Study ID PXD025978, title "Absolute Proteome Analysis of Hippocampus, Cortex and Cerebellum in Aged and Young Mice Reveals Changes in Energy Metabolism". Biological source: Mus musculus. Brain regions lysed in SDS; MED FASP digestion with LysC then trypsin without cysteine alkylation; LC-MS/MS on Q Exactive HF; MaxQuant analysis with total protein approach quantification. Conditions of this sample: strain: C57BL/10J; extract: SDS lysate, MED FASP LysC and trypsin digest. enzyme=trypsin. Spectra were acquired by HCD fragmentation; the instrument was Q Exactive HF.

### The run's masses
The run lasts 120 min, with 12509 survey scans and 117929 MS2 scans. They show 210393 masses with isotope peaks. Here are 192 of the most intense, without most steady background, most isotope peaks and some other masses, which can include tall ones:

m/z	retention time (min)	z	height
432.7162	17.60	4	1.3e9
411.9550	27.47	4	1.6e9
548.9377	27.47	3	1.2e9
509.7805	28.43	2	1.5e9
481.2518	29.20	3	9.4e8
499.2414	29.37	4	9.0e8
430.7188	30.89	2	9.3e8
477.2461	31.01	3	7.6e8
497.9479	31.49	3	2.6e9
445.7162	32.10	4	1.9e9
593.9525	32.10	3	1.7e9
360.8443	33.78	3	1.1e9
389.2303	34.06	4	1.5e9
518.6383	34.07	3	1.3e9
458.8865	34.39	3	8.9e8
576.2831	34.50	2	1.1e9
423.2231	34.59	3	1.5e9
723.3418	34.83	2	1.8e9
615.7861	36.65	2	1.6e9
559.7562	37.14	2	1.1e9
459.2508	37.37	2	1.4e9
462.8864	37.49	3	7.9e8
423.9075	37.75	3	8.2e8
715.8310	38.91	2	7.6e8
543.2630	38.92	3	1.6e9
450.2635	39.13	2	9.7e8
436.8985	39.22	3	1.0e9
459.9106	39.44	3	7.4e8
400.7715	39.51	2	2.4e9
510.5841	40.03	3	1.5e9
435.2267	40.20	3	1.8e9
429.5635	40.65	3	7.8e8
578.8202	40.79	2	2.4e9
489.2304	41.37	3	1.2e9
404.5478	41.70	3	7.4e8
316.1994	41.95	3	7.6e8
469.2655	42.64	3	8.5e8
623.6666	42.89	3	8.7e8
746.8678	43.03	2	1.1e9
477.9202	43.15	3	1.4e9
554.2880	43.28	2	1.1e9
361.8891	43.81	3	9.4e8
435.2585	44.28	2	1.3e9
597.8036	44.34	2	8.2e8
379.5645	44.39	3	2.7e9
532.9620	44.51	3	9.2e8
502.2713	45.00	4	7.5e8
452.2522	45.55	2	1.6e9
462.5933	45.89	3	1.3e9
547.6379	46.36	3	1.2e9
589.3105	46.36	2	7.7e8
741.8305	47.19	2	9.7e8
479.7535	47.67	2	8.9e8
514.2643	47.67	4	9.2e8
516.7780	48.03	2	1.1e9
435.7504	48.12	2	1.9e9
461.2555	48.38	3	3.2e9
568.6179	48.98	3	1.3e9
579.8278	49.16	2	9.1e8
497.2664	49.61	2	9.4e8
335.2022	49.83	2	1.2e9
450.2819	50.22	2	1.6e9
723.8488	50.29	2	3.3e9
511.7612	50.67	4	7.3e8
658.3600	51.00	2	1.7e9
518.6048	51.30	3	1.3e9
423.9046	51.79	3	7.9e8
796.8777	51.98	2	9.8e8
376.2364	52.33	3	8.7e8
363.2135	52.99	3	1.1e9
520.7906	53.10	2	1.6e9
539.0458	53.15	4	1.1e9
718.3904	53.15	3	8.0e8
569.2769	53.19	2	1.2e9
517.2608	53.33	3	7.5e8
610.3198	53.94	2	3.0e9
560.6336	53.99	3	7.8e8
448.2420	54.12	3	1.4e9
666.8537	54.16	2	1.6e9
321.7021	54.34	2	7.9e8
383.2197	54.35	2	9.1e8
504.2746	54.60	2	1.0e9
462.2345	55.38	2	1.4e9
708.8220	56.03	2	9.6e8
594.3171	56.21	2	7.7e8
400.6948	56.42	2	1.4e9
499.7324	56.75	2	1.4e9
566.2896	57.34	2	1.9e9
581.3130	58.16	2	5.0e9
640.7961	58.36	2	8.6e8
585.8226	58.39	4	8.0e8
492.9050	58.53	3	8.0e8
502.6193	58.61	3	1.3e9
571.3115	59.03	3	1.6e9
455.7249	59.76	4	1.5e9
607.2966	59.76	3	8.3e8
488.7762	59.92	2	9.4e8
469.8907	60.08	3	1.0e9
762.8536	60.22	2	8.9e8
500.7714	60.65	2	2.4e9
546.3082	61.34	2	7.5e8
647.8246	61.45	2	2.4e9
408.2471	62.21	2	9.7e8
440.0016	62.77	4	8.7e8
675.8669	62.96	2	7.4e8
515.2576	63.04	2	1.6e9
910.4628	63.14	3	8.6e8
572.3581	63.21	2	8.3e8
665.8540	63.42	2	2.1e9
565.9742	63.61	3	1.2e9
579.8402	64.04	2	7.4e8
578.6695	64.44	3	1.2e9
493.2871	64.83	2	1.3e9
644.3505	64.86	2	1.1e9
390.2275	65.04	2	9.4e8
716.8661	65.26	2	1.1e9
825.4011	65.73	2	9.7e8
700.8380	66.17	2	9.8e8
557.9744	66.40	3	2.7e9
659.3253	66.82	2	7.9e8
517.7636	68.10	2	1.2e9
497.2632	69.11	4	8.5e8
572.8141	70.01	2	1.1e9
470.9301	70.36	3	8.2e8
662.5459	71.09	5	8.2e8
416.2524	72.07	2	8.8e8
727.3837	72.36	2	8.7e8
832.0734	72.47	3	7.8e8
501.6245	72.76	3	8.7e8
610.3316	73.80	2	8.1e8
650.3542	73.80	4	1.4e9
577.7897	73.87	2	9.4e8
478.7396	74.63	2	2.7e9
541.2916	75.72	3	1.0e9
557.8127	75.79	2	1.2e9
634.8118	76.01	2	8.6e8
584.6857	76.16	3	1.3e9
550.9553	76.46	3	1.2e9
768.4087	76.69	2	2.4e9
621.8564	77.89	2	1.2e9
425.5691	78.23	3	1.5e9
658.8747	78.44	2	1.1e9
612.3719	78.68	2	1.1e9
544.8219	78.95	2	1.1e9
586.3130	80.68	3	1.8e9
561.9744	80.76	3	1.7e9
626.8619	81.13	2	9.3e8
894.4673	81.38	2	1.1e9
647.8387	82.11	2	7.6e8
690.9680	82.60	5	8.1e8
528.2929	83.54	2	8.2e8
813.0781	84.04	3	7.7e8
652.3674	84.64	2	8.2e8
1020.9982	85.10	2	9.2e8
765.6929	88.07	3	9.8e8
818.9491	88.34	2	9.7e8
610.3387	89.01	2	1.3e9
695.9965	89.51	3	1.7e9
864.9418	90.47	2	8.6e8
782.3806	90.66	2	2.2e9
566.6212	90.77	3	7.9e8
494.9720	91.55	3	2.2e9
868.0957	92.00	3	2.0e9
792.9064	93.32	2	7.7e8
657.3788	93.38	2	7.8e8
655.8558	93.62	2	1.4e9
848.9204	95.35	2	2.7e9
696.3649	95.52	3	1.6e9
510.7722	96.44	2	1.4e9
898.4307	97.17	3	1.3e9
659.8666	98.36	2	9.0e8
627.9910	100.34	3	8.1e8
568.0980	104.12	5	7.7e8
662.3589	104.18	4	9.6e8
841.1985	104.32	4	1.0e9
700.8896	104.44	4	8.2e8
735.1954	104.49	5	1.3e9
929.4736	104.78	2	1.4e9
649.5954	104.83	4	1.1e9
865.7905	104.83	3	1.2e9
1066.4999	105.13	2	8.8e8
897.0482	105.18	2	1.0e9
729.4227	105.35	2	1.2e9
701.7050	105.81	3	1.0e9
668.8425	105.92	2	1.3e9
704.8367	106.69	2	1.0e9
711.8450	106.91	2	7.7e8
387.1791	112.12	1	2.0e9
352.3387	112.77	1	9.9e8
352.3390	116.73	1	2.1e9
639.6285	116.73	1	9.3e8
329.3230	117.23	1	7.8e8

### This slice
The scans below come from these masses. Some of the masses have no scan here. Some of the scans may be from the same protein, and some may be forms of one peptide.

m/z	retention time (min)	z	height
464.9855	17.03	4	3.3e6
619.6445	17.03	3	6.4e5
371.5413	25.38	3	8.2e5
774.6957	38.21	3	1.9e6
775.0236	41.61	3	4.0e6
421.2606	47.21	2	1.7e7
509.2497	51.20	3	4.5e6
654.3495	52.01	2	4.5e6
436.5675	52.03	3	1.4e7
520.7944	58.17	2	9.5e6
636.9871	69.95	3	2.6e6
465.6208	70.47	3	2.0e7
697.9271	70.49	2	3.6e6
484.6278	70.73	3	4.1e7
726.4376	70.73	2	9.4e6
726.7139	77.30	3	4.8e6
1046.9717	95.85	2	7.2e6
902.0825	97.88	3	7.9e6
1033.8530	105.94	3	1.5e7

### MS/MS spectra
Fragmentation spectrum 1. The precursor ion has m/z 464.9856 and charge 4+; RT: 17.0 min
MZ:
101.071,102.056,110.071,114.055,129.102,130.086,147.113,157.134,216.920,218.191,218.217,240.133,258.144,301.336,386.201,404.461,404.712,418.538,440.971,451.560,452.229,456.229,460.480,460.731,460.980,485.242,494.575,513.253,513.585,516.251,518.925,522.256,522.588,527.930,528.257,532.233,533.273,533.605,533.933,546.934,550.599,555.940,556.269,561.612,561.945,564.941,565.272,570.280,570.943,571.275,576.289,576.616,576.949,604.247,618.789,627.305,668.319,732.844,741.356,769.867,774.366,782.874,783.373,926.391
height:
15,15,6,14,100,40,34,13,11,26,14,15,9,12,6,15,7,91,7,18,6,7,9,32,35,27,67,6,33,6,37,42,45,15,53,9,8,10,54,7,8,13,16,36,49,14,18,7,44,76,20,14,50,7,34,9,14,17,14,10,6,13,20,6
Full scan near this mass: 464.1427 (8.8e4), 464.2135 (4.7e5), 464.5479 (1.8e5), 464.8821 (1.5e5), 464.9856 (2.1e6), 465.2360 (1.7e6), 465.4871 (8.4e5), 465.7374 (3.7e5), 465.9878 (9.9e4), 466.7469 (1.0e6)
Assignments: {"y1 +K": 147.113, "y14^4": 404.461, "b1 +[Acetyl]-A": 114.055, "b11^2": 627.305, "b11^3": 418.538, "b12^3 +V": 451.560, "b13^2 +E": 741.356, "b13^3": 494.575, "b14^3 +T": 528.257, "b15^3 +Q": 570.943, "y1-H2O": 129.102, "y1-NH3": 130.086, "y2-NH3": 258.144, "b11-NH3^2": 618.789, "b12-NH3^2": 668.319, "b13-NH3^2": 732.844, "b14-H2O^2": 782.874, "b14-NH3^2": 783.373, "parent-H2O^4": 460.480, "parent-NH3^4": 460.731, "imm Q": 101.071, "imm E": 102.056, "y14^4 M+1": 404.712, "parent-NH3^4 M+1": 460.980, "b15^3 M+1": 571.275}
Best candidate: [Acetyl]-AEGRGSRERPDVETQK
Reliability: probable, 90%
Protein: Ubiquitin carboxyl-terminal hydrolase 4 (Usp4, P35123)

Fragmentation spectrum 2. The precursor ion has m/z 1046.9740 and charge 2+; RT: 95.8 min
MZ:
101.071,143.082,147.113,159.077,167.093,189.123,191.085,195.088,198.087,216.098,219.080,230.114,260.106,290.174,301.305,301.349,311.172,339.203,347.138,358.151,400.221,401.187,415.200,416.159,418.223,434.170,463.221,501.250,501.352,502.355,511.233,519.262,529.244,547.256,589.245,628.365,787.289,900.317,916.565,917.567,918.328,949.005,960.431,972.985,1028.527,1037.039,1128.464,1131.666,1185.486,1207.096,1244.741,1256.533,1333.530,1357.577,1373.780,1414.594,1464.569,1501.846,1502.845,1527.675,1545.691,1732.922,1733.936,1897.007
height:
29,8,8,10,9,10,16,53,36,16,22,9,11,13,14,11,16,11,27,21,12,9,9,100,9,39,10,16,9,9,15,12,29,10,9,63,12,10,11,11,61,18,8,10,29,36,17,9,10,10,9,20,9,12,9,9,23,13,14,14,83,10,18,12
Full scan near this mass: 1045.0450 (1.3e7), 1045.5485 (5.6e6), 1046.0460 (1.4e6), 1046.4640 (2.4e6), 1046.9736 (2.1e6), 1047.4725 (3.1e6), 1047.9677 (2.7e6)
Assignments: {"y2 +GL": 189.123, "y3 +T": 290.174, "y5 +GA": 418.223, "y7 +PL": 628.365, "y16": 1545.691, "b2 +SM": 219.080, "b3 +Q": 347.138, "b4 +S": 434.170, "b5 +I": 547.256, "b13": 1333.530, "b14 +M": 1464.569, "y5-H2O": 400.221, "y16-H2O": 1527.675, "b4-H2O": 416.159, "b5-H2O": 529.244, "a2": 191.085, "a5": 519.262, "int GAT": 230.114, "int PLGA": 339.203, "int SIPC": 401.187, "imm Q": 101.071}
Best candidate: SMQSIPCMSHSSGMPLGATGL at M+1
Reliability: probable, 90%
Protein: Glutamate receptor 1 (Gria1, P23818)

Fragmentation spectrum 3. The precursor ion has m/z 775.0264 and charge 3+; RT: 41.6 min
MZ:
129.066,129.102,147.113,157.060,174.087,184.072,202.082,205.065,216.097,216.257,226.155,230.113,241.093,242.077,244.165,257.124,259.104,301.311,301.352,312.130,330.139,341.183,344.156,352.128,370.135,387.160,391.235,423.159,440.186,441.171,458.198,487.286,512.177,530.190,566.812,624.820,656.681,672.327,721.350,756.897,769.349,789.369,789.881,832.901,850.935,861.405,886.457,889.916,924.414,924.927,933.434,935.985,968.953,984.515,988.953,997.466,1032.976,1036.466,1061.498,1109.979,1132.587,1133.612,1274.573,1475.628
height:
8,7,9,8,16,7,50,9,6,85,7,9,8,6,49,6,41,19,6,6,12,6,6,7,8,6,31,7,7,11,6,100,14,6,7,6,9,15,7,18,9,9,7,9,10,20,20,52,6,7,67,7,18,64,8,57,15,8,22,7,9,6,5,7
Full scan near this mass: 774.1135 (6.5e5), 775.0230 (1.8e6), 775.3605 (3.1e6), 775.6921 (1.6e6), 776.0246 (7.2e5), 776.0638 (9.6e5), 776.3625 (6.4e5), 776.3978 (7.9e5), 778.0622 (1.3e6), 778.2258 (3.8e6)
Assignments: {"y1 +K": 147.113, "y2 +P": 244.165, "y3 +F": 391.235, "y6 +SQD": 721.350, "y10^2": 566.812, "y15^2": 789.369, "y16^2 +S": 832.901, "y17^2 +G": 861.405, "y18^2 +G": 889.916, "y19^2 +S": 933.434, "y20^2 +A": 968.953, "y21^2 +G": 997.466, "y22^2 +A": 1032.976, "y23^2 +G": 1061.498, "b2 +NS": 202.082, "b3 +G": 259.104, "b4 +A": 330.139, "b5 +G": 387.160, "b6 +A": 458.198, "y1-H2O": 129.102, "y2-H2O": 226.155, "y19-H2O^2": 924.414, "y19-NH3^2": 924.927, "y21-NH3^2": 988.953, "b2-H2O": 184.072, "b3-H2O": 241.093, "b3-NH3": 242.077, "b4-H2O": 312.130, "b5-NH3": 370.135, "b6-H2O": 440.186, "b6-NH3": 441.171, "a2": 174.087, "parent-NH3^3": 769.349, "int GA": 129.066, "int SQ": 216.097, "int GAGA": 257.124}
Best candidate: NSGAGASGGSGSGEN[Deamidated]GRVVSQDFPK
Reliability: probable, 85%
Competing matches: another sequence or form, unlikely, 15%
Protein: Glutamate receptor 1 (Gria1, P23818)

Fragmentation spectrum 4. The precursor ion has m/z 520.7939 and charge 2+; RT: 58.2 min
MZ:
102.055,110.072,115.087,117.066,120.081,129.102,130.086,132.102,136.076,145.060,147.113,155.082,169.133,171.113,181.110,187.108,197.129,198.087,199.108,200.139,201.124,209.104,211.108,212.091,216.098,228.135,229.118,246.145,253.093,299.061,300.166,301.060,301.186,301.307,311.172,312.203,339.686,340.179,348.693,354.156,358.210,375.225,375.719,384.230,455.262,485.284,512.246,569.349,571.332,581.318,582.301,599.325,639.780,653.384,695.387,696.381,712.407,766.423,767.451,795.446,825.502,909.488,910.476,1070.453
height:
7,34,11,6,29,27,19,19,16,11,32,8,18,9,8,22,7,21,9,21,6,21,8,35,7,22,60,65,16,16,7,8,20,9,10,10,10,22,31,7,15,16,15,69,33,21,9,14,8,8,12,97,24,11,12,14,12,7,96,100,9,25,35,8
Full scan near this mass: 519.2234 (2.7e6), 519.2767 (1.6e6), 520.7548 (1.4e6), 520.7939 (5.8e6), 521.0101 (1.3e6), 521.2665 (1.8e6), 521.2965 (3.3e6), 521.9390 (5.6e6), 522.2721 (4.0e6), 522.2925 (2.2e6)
Assignments: {"y1 +L": 132.102, "y2 +N": 246.145, "y6": 712.407, "b2 +GS": 145.060, "b3 +A": 216.098, "b5 +LR": 485.284, "b6 +N": 599.325, "b6^2": 300.166, "b7 +P": 696.381, "b7^2": 348.693, "b8 +V": 795.446, "b9 +N": 909.488, "y2-H2O": 228.135, "y2-NH3": 229.118, "y6-NH3": 695.387, "b3-H2O": 198.087, "b4-H2O": 311.172, "b6-H2O": 581.318, "b6-NH3": 582.301, "b7-H2O^2": 339.686, "b7-NH3^2": 340.179, "a2": 117.066, "a6": 571.332, "a8": 767.451, "int PV-CO": 169.133, "int PV": 197.129}
Best candidate: GSALRNPVNL
Reliability: confident, 99%
Protein: a variant or close relative of Glutamate receptor 1 (Gria1, P23818)

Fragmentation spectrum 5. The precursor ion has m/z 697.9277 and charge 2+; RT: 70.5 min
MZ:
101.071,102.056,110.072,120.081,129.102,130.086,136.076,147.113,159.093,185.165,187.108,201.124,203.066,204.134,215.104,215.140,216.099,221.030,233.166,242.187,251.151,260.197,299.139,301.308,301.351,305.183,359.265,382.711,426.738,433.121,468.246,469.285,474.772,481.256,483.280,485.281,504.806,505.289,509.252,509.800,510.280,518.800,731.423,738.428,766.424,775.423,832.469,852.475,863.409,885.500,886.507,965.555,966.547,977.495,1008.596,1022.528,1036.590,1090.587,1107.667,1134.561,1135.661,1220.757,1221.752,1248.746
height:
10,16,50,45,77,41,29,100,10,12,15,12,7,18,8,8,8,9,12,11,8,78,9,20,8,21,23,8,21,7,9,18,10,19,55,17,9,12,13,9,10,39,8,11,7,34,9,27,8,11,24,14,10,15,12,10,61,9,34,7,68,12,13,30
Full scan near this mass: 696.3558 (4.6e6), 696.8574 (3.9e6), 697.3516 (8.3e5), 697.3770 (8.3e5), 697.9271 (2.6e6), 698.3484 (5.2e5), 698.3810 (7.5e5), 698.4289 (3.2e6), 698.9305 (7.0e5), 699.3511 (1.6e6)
Assignments: {"y1 +K": 147.113, "y2 +L": 260.197, "y3 +V": 359.265, "b3 +GSA": 216.099, "b5 +LR": 485.281, "b8 +GPV": 738.428, "b9 +N": 852.475, "b9^2": 426.738, "b10 +L": 965.555, "b10^2": 483.280, "b11 +A": 1036.590, "b11^2": 518.800, "b12 +V": 1135.661, "b13 +L": 1248.746, "y1-H2O": 129.102, "y1-NH3": 130.086, "y2-H2O": 242.187, "b10-NH3^2": 474.772, "b11-H2O^2": 509.800, "b11-NH3^2": 510.280, "a11": 1008.596, "a12": 1107.667, "a13": 1220.757, "a13 M+1": 1221.752}
Best candidate: GSALRGPVNLAVLK
Reliability: confident, 99%
Protein: Glutamate receptor 1 (Gria1, P23818)

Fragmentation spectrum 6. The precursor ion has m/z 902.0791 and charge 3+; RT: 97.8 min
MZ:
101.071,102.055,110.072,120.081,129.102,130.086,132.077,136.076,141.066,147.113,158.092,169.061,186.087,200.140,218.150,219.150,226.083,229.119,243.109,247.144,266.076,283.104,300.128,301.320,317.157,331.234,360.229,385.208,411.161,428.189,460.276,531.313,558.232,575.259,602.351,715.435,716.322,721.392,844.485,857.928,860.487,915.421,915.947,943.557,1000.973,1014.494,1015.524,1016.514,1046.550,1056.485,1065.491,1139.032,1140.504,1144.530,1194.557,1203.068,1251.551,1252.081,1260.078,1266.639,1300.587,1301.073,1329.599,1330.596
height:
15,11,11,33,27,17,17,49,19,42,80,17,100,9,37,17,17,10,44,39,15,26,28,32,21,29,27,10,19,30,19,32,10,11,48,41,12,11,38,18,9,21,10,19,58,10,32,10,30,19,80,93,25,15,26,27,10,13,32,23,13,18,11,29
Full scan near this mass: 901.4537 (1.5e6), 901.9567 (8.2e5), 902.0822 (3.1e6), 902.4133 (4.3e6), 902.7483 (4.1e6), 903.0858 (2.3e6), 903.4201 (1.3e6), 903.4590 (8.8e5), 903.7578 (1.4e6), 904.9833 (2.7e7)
Assignments: {"y1 +K": 147.113, "y2 +A": 218.150, "y3 +I": 331.234, "y4 +E": 460.276, "y5 +A": 531.313, "y6 +A": 602.351, "y7 +L": 715.435, "y8 +E": 844.485, "y10 +CV": 1046.550, "y12 +GY": 1266.639, "y15^2 +RYE": 857.928, "y18^2 +GND": 1000.973, "y19^2 +E": 1065.491, "y20^2 +F": 1139.032, "y22^2 +NQ": 1260.078, "b2 +NA": 186.087, "b3 +N": 300.128, "b4 +Q": 428.189, "b5 +F": 575.259, "y1-H2O": 129.102, "y1-NH3": 130.086, "y2-H2O": 200.140, "y19-H2O^2": 1056.485, "b2-NH3": 169.061, "b3-NH3": 283.104, "b4-NH3": 411.161, "b5-NH3": 558.232, "a2": 158.092, "int VE": 229.119, "int NQ": 243.109, "int ELAA": 385.208, "imm Q": 101.071, "imm E": 102.055, "imm F": 120.081, "imm Y": 136.076}
Best candidate: NANQFEGNDRYEGYCVELAAEIAK
Reliability: confident, 99%
Protein: Glutamate receptor 1 (Gria1, P23818)

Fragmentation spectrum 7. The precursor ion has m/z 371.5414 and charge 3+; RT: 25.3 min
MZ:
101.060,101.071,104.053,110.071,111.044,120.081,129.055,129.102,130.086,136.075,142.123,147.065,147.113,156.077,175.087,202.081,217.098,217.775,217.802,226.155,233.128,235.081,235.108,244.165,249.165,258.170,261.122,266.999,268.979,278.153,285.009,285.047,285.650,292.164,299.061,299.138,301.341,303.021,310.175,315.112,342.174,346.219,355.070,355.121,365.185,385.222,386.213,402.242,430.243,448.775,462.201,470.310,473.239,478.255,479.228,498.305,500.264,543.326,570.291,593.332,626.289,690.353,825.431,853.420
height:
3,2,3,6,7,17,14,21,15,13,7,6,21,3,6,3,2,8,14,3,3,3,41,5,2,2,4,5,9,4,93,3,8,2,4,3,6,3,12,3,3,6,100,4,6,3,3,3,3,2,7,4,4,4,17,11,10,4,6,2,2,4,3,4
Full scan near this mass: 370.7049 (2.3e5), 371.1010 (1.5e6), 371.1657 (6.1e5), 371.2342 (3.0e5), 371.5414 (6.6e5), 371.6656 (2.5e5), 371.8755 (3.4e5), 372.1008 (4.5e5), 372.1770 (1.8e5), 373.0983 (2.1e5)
Assignments: {"y1 +K": 147.113, "y2 +Y": 310.175, "y3 +Y": 473.239, "y4 +P": 570.291, "y4^2": 285.650, "y8^2": 500.264, "b5": 543.326, "y1-H2O": 129.102, "y1-NH3": 130.086, "y2-H2O": 292.164, "imm Y": 136.075}
Best candidate: LARTTPYYK
Reliability: confident, 99%
Protein: Pre-mRNA-splicing factor RBM22 (Rbm22, Q8BHS3)

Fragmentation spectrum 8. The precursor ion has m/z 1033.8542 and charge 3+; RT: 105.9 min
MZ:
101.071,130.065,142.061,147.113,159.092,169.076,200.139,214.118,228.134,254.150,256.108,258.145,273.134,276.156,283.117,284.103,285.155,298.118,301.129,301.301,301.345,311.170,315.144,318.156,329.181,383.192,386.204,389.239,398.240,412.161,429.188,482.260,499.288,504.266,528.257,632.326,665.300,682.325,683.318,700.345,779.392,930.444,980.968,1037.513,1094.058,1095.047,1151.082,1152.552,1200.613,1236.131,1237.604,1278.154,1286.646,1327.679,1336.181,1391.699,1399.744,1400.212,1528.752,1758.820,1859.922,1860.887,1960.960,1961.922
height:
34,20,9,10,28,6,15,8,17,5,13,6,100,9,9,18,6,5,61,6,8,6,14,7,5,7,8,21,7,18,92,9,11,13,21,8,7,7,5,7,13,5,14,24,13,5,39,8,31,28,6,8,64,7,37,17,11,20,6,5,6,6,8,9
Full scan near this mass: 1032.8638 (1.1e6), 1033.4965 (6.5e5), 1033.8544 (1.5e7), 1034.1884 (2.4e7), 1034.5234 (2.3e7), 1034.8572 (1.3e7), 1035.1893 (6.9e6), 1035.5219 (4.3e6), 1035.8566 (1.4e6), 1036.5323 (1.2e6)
Assignments: {"y1 +K": 147.113, "y2 +E": 276.156, "y3 +L": 389.239, "y4 +D": 504.266, "y5 +Q": 632.326, "y6 +F": 779.392, "y12": 1528.752, "y14 +TE": 1758.820, "y15^2 +T": 930.444, "y16^2 +T": 980.968, "y17^2 +L": 1037.513, "y18^2 +I": 1094.058, "y19^2 +N": 1151.082, "y20^2 +V": 1200.613, "y21^2 +A": 1236.131, "y22^2 +T": 1286.646, "y23^2 +V": 1336.181, "y24^2 +Q": 1400.212, "b2 +NW": 301.129, "b3 +Q": 429.188, "b4 +V": 528.257, "b6 +TA": 700.345, "y2-H2O": 258.145, "y22-NH3^2": 1278.154, "y23-NH3^2": 1327.679, "y24-NH3^2": 1391.699, "b2-H2O": 283.117, "b2-NH3": 284.103, "b3-NH3": 412.161, "b6-H2O": 682.325, "b6-NH3": 683.318, "a2": 273.134, "int QV-CO": 200.139, "int VN": 214.118, "int QV": 228.134, "int AVN": 285.155, "int QVT-H2O": 311.170, "int WQ": 315.144, "int QVT": 329.181, "int TAVN": 386.204, "int AVNI": 398.240, "imm Q": 101.071, "imm W": 159.092}
Best candidate: NWQVTAVNILTTTEEGYRMLFQDLEK
Reliability: confident, 99%
Protein: Glutamate receptor 1 (Gria1, P23818)

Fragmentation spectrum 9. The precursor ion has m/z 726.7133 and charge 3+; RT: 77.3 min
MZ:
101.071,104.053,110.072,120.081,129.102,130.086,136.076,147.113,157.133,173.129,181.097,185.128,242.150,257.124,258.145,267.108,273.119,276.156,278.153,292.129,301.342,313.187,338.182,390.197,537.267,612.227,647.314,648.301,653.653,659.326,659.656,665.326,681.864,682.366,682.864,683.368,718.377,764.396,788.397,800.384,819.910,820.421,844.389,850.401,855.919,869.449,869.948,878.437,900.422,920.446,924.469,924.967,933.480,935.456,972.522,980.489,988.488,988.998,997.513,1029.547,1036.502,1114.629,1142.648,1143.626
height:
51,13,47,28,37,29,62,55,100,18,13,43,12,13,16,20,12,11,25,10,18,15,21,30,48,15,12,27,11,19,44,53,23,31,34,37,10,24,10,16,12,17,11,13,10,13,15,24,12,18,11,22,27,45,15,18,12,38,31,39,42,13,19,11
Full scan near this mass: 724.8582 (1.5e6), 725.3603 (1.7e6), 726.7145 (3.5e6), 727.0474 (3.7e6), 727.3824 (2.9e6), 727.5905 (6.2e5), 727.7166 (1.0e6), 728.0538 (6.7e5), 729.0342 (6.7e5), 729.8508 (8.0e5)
Assignments: {"y1 +K": 147.113, "y2 +E": 276.156, "y3 +N": 390.197, "y4 +F": 537.267, "y5 +Q": 665.326, "y6 +V": 764.396, "y7 +N": 878.437, "y8 +G": 935.456, "y9 +T": 1036.502, "y14^2": 819.910, "y15^2 +V": 869.449, "y16^2 +Q": 933.480, "y17^2 +Q": 997.513, "b2 +AL": 185.128, "b3 +Q": 313.187, "b8": 972.522, "b9 +G": 1029.547, "y1-H2O": 129.102, "y1-NH3": 130.086, "y2-H2O": 258.145, "y5-H2O": 647.314, "y5-NH3": 648.301, "y12-H2O^2": 659.326, "y16-H2O^2": 924.469, "y16-NH3^2": 924.967, "y17-NH3^2": 988.998, "a2": 157.133, "int LQ": 242.150, "int QQ": 257.124, "int TGN": 273.119, "imm Q": 101.071, "imm F": 120.081, "y15^2 M+1": 869.948}
Best candidate: ALQQVRFEGLTGNVQFNEK
Reliability: confident, 99%
Protein: Glutamate receptor 1 (Gria1, P23818)

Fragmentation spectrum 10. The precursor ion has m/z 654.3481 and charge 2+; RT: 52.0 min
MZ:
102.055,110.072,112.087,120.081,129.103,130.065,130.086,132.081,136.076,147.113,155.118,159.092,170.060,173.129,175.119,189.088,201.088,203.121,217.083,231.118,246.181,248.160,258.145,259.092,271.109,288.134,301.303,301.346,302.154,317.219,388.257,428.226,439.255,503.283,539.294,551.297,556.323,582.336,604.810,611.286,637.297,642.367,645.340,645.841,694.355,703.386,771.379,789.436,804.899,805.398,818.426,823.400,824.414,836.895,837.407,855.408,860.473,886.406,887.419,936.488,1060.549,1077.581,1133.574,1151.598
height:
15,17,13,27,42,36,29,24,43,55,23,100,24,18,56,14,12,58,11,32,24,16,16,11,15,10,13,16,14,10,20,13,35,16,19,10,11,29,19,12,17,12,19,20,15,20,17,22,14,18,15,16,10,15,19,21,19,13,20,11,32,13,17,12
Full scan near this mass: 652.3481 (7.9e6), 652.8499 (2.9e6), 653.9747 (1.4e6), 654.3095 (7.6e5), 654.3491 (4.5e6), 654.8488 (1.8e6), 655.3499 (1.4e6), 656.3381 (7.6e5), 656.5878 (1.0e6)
Assignments: {"y1 +R": 175.119, "y7^2": 439.255, "y9 +AE": 1077.581, "y9^2": 539.294, "y10^2 +M": 604.810, "b2 +VM": 231.118, "b3 +A": 302.154, "b10": 1133.574, "y5-NH3": 642.367, "y6-NH3": 789.436, "y7-NH3": 860.473, "y9-NH3": 1060.549, "a2": 203.121, "parent-H2O^2": 645.340, "parent-NH3^2": 645.841, "imm E": 102.055, "imm R-NH3": 112.087, "imm F": 120.081}
Best candidate: VMAEAFQSLRR
Reliability: confident, 99%
Protein: Glutamate receptor 1 (Gria1, P23818)

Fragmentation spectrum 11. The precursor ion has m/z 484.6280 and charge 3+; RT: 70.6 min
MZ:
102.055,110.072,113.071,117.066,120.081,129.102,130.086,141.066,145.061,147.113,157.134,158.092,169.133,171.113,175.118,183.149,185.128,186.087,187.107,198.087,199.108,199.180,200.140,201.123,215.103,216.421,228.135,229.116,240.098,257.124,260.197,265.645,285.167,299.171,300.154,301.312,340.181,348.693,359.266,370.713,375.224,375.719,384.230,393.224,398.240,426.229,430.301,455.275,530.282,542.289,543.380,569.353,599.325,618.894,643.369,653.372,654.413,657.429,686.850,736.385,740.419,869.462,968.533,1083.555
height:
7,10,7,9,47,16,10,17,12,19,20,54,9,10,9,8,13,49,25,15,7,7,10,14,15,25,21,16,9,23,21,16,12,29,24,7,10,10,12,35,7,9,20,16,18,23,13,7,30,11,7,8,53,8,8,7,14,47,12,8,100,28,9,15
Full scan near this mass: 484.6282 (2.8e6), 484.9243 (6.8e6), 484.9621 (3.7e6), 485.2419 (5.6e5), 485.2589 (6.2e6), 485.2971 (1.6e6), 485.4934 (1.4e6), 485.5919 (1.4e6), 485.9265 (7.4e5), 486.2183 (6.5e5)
Compared with scan 4, the neutral mass is about 411.29 Da heavier. Recurring here: scan 4's b2, b6 and b7^2. Moved by the same mass: that scan's y2 to 657.429 (y6 here).
Assignments: {"y1 +K": 147.113, "y2 +L": 260.197, "y3 +V": 359.266, "y4 +A": 430.301, "y6 +NL": 657.429, "y11^2": 618.894, "y12^2 +A": 654.413, "b2 +GS": 145.061, "b6": 599.325, "b7^2 +P": 348.693, "y1-H2O": 129.102, "y1-NH3": 130.086, "b3-H2O": 198.087, "b7-NH3^2": 340.181, "a2": 117.066, "int NLA": 299.171, "int VNLA": 398.240, "int ALRN": 455.275}
Best candidate: GSALRNPVNLAVLK
Reliability: confident, 99%
Protein: a variant or close relative of Glutamate receptor 1 (Gria1, P23818)
Likely co-fragmented peptide: NAALDVEPIHAFR/3 at m/z 484.92, with y1 175.118, b2 186.087, b3 257.124, y3 393.224, y4 530.282, y5 643.369, y6 740.419, y7 869.462, y8 968.533, y9 1083.555

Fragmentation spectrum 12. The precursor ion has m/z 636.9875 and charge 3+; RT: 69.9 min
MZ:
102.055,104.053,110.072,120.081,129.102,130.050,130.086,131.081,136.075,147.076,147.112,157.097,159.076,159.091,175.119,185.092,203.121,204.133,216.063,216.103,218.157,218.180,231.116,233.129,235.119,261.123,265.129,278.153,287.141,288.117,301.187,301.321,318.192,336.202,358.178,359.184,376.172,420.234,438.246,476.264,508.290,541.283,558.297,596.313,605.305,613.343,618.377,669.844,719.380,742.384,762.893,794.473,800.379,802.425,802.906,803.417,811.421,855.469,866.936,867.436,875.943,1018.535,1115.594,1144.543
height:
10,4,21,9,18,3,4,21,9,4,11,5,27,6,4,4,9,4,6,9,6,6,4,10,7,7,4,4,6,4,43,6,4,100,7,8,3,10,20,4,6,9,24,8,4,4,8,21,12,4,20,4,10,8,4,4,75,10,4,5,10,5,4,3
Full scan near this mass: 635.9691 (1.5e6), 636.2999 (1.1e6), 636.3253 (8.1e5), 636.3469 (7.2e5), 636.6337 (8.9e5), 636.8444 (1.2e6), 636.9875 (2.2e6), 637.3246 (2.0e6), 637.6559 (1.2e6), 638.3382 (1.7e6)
Assignments: {"y1 +R": 175.119, "y4 +GMI": 476.264, "y5 +E": 605.305, "y10^2": 596.313, "y11^2 +F": 669.844, "y12^2 +V": 719.380, "y13^2 +S": 762.893, "y14^2 +P": 811.421, "y14^3": 541.283, "y15^2 +E": 875.943, "b2 +SA": 159.076, "b3 +E": 288.117, "y14-NH3^2": 802.906, "y15-H2O^2": 866.936, "y15-NH3^2": 867.436, "a2": 131.081, "imm E": 102.055, "imm M": 104.053, "imm F": 120.081}
Best candidate: SAEPSVFVRTTEEGMIR
Reliability: confident, 99%
Protein: Glutamate receptor 1 (Gria1, P23818)
Likely co-fragmented peptide: GVPYLEFRYK/2 at m/z 636.34, with y1 147.112, b2 157.097, y4 613.343, y5 742.384, y6 855.469, y7 1018.535, y8 1115.594

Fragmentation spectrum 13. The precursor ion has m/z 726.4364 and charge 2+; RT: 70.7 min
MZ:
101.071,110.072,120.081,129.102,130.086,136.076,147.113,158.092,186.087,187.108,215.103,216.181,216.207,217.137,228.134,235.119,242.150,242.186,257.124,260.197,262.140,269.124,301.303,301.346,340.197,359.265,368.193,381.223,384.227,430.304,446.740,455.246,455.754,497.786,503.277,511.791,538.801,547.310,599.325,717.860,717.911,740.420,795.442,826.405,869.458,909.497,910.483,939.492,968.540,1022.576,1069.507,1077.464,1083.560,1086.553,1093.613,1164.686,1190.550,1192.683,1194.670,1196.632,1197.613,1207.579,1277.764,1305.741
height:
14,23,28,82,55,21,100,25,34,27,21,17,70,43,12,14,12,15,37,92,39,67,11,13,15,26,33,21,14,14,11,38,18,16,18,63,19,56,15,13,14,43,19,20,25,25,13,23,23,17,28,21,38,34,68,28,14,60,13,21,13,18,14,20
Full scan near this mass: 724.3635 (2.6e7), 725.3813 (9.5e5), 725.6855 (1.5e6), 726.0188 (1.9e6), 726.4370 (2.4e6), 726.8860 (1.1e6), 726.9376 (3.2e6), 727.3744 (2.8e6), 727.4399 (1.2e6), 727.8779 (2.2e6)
The same neutral mass as scan 11, in a different charge state and at about the same time. The peaks in common include scan 11's b6, y1, y2, y3 and y4.
Assignments: {"y1 +K": 147.113, "y2 +L": 260.197, "y3 +V": 359.265, "y4 +A": 430.304, "b6": 599.325, "b8 +PV": 795.442, "b9 +N": 909.497, "b9^2": 455.246, "b10 +L": 1022.576, "b10^2": 511.791, "b11 +A": 1093.613, "b11^2": 547.310, "b12 +V": 1192.683, "y1-H2O": 129.102, "y1-NH3": 130.086, "y2-H2O": 242.186, "b9-NH3^2": 446.740, "b10-NH3^2": 503.277, "b11-NH3^2": 538.801, "a12": 1164.686}
Best candidate: GSALRNPVNLAVLK
Reliability: confident, 99%
Protein: a variant or close relative of Glutamate receptor 1 (Gria1, P23818)

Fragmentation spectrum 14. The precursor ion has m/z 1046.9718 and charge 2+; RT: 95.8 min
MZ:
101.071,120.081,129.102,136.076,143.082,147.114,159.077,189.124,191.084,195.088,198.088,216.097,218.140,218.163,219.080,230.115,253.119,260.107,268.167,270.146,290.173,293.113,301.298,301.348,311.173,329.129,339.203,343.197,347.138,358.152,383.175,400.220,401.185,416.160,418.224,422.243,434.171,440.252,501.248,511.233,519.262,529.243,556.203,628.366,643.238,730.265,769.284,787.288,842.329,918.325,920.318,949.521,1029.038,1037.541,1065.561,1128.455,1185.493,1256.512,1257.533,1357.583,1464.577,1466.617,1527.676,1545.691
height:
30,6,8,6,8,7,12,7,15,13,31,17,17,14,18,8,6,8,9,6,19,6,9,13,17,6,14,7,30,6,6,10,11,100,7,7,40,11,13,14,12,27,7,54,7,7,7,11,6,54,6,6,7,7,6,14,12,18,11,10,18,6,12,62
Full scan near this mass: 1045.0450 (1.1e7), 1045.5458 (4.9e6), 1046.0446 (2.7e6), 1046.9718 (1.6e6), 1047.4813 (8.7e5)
Assignments: {"y2 +GL": 189.124, "y3 +T": 290.173, "y5 +GA": 418.224, "y7 +PL": 628.366, "y16": 1545.691, "b2 +SM": 219.080, "b3 +Q": 347.138, "b4 +S": 434.171, "b14": 1464.577, "y4-H2O": 343.197, "y5-H2O": 400.220, "y16-H2O": 1527.676, "b3-H2O": 329.129, "b4-H2O": 416.160, "b5-H2O": 529.243, "a2": 191.084, "int TG": 159.077, "int QS-H2O": 198.088, "int QS": 216.097, "int GAT": 230.115, "int MQ": 260.107, "int PLG": 268.167, "int PLGA": 339.203, "int SIPC": 401.185, "int PLGAT": 440.252, "int PCMSH": 556.203, "int PCMSHS": 643.238, "imm Q": 101.071}
Best candidate: SMQSIPCMSHSSGMPLGATGL at M+1
Reliability: probable, 90%
Protein: Glutamate receptor 1 (Gria1, P23818)

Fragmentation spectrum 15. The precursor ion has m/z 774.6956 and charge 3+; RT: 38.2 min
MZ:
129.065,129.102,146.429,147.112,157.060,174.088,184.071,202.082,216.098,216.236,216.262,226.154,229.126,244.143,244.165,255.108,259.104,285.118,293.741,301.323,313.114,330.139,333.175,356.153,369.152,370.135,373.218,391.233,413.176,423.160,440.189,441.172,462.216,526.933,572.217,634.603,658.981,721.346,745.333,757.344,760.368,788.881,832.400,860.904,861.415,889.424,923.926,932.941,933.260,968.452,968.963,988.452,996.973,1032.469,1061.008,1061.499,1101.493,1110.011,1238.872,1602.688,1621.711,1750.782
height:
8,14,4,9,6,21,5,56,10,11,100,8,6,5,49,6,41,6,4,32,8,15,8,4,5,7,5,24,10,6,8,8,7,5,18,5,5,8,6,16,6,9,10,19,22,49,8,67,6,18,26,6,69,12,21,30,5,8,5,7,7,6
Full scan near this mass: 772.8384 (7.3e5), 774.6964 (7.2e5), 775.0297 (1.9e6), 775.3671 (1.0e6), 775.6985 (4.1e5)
Against scan 3, the neutral mass is about 0.99 Da lighter. The peaks in common include scan 3's b2, b3, b4, y1, y2, y3 and y6. Moved by the same mass, divided by the ion's charge: that scan's y15^2 to 788.881, y16^2 to 832.400, y17^2 to 860.904, y18^2 to 889.424, y19^2 to 932.941.
Assignments: {"y1 +K": 147.112, "y2 +P": 244.165, "y3 +F": 391.233, "y6 +SQD": 721.346, "y14^2": 760.368, "y15^2 +G": 788.881, "y16^2 +S": 832.400, "y17^2 +G": 860.904, "y18^2 +G": 889.424, "y19^2 +S": 932.941, "y20^2 +A": 968.452, "y21^2 +G": 996.973, "y23^2 +GA": 1061.008, "b2 +NS": 202.082, "b3 +G": 259.104, "b4 +A": 330.139, "y1-H2O": 129.102, "y2-H2O": 226.154, "y19-H2O^2": 923.926, "y21-NH3^2": 988.452, "b2-H2O": 184.071, "b4-NH3": 313.114, "b5-H2O": 369.152, "b5-NH3": 370.135, "b6-H2O": 440.189, "b6-NH3": 441.172, "a2": 174.088, "int GA": 129.065, "int SQ": 216.098}
Best candidate: NSGAGASGGSGSGENGRVVSQDFPK
Reliability: confident, 99%
Protein: Glutamate receptor 1 (Gria1, P23818)

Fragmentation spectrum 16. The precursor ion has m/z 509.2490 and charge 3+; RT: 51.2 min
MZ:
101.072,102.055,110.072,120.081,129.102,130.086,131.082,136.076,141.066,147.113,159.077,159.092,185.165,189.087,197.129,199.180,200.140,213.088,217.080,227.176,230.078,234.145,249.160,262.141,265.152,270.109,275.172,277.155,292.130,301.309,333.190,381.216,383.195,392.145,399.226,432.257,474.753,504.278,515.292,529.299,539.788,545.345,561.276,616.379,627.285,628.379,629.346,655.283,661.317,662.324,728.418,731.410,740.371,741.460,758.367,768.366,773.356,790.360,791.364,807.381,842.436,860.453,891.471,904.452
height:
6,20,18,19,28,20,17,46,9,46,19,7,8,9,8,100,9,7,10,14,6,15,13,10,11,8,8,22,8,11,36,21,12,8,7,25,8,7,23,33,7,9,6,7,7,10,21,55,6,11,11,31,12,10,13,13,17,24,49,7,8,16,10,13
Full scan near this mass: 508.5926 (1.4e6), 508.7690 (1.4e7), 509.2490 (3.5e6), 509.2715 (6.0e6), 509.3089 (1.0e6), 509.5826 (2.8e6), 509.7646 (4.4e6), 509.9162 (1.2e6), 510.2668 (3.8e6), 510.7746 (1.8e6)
Assignments: {"y1 +K": 147.113, "y2 +D": 262.141, "y5 +PVA": 529.299, "y5^2": 265.152, "y7 +ND": 758.367, "b5": 655.283, "b6 +I": 768.366, "y1-H2O": 129.102, "y1-NH3": 130.086, "a5": 627.285, "a6": 740.371, "int DPVA": 383.195, "imm Y": 136.076}
Best candidate: DRYYGINDPVADK
Reliability: probable, 90%
Protein: Pre-mRNA-splicing factor RBM22 (Rbm22, Q8BHS3)

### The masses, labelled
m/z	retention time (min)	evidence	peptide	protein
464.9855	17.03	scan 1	[Acetyl]-AEGRGSRERPDVETQK	Usp4
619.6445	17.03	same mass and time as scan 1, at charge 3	[Acetyl]-AEGRGSRERPDVETQK	Usp4
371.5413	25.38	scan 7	LARTTPYYK	Rbm22
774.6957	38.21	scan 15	NSGAGASGGSGSGENGRVVSQDFPK	Gria1
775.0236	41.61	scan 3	NSGAGASGGSGSGEN[Deamidated]GRVVSQDFPK	Gria1
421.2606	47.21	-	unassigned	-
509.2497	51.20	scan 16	DRYYGINDPVADK	Rbm22
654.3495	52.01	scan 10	VMAEAFQSLRR	Gria1
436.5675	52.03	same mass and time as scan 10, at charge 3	VMAEAFQSLRR	Gria1
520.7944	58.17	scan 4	GSALRNPVNL	a variant or close relative of Gria1
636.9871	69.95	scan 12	SAEPSVFVRTTEEGMIR	Gria1
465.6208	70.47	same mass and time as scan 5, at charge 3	GSALRGPVNLAVLK	Gria1
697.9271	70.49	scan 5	GSALRGPVNLAVLK	Gria1
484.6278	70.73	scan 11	GSALRNPVNLAVLK	a variant or close relative of Gria1
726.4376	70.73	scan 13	GSALRNPVNLAVLK	a variant or close relative of Gria1
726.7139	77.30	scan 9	ALQQVRFEGLTGNVQFNEK	Gria1
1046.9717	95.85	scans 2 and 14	SMQSIPCMSHSSGMPLGATGL at M+1	Gria1
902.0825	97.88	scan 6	NANQFEGNDRYEGYCVELAAEIAK	Gria1
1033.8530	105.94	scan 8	NWQVTAVNILTTTEEGYRMLFQDLEK	Gria1

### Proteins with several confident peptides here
- Scans 2, 3, 4, 5, 6, 8, 9, 10, 11, 12, 13, 14 and 15: 10 peptides of Glutamate receptor 1 (Gria1, P23818) or of its close relatives.
- Scans 7 and 16: 2 peptides of Pre-mRNA-splicing factor RBM22 (Rbm22, Q8BHS3). These scans cover residues 150-158 and 200-212 of its 420 residues.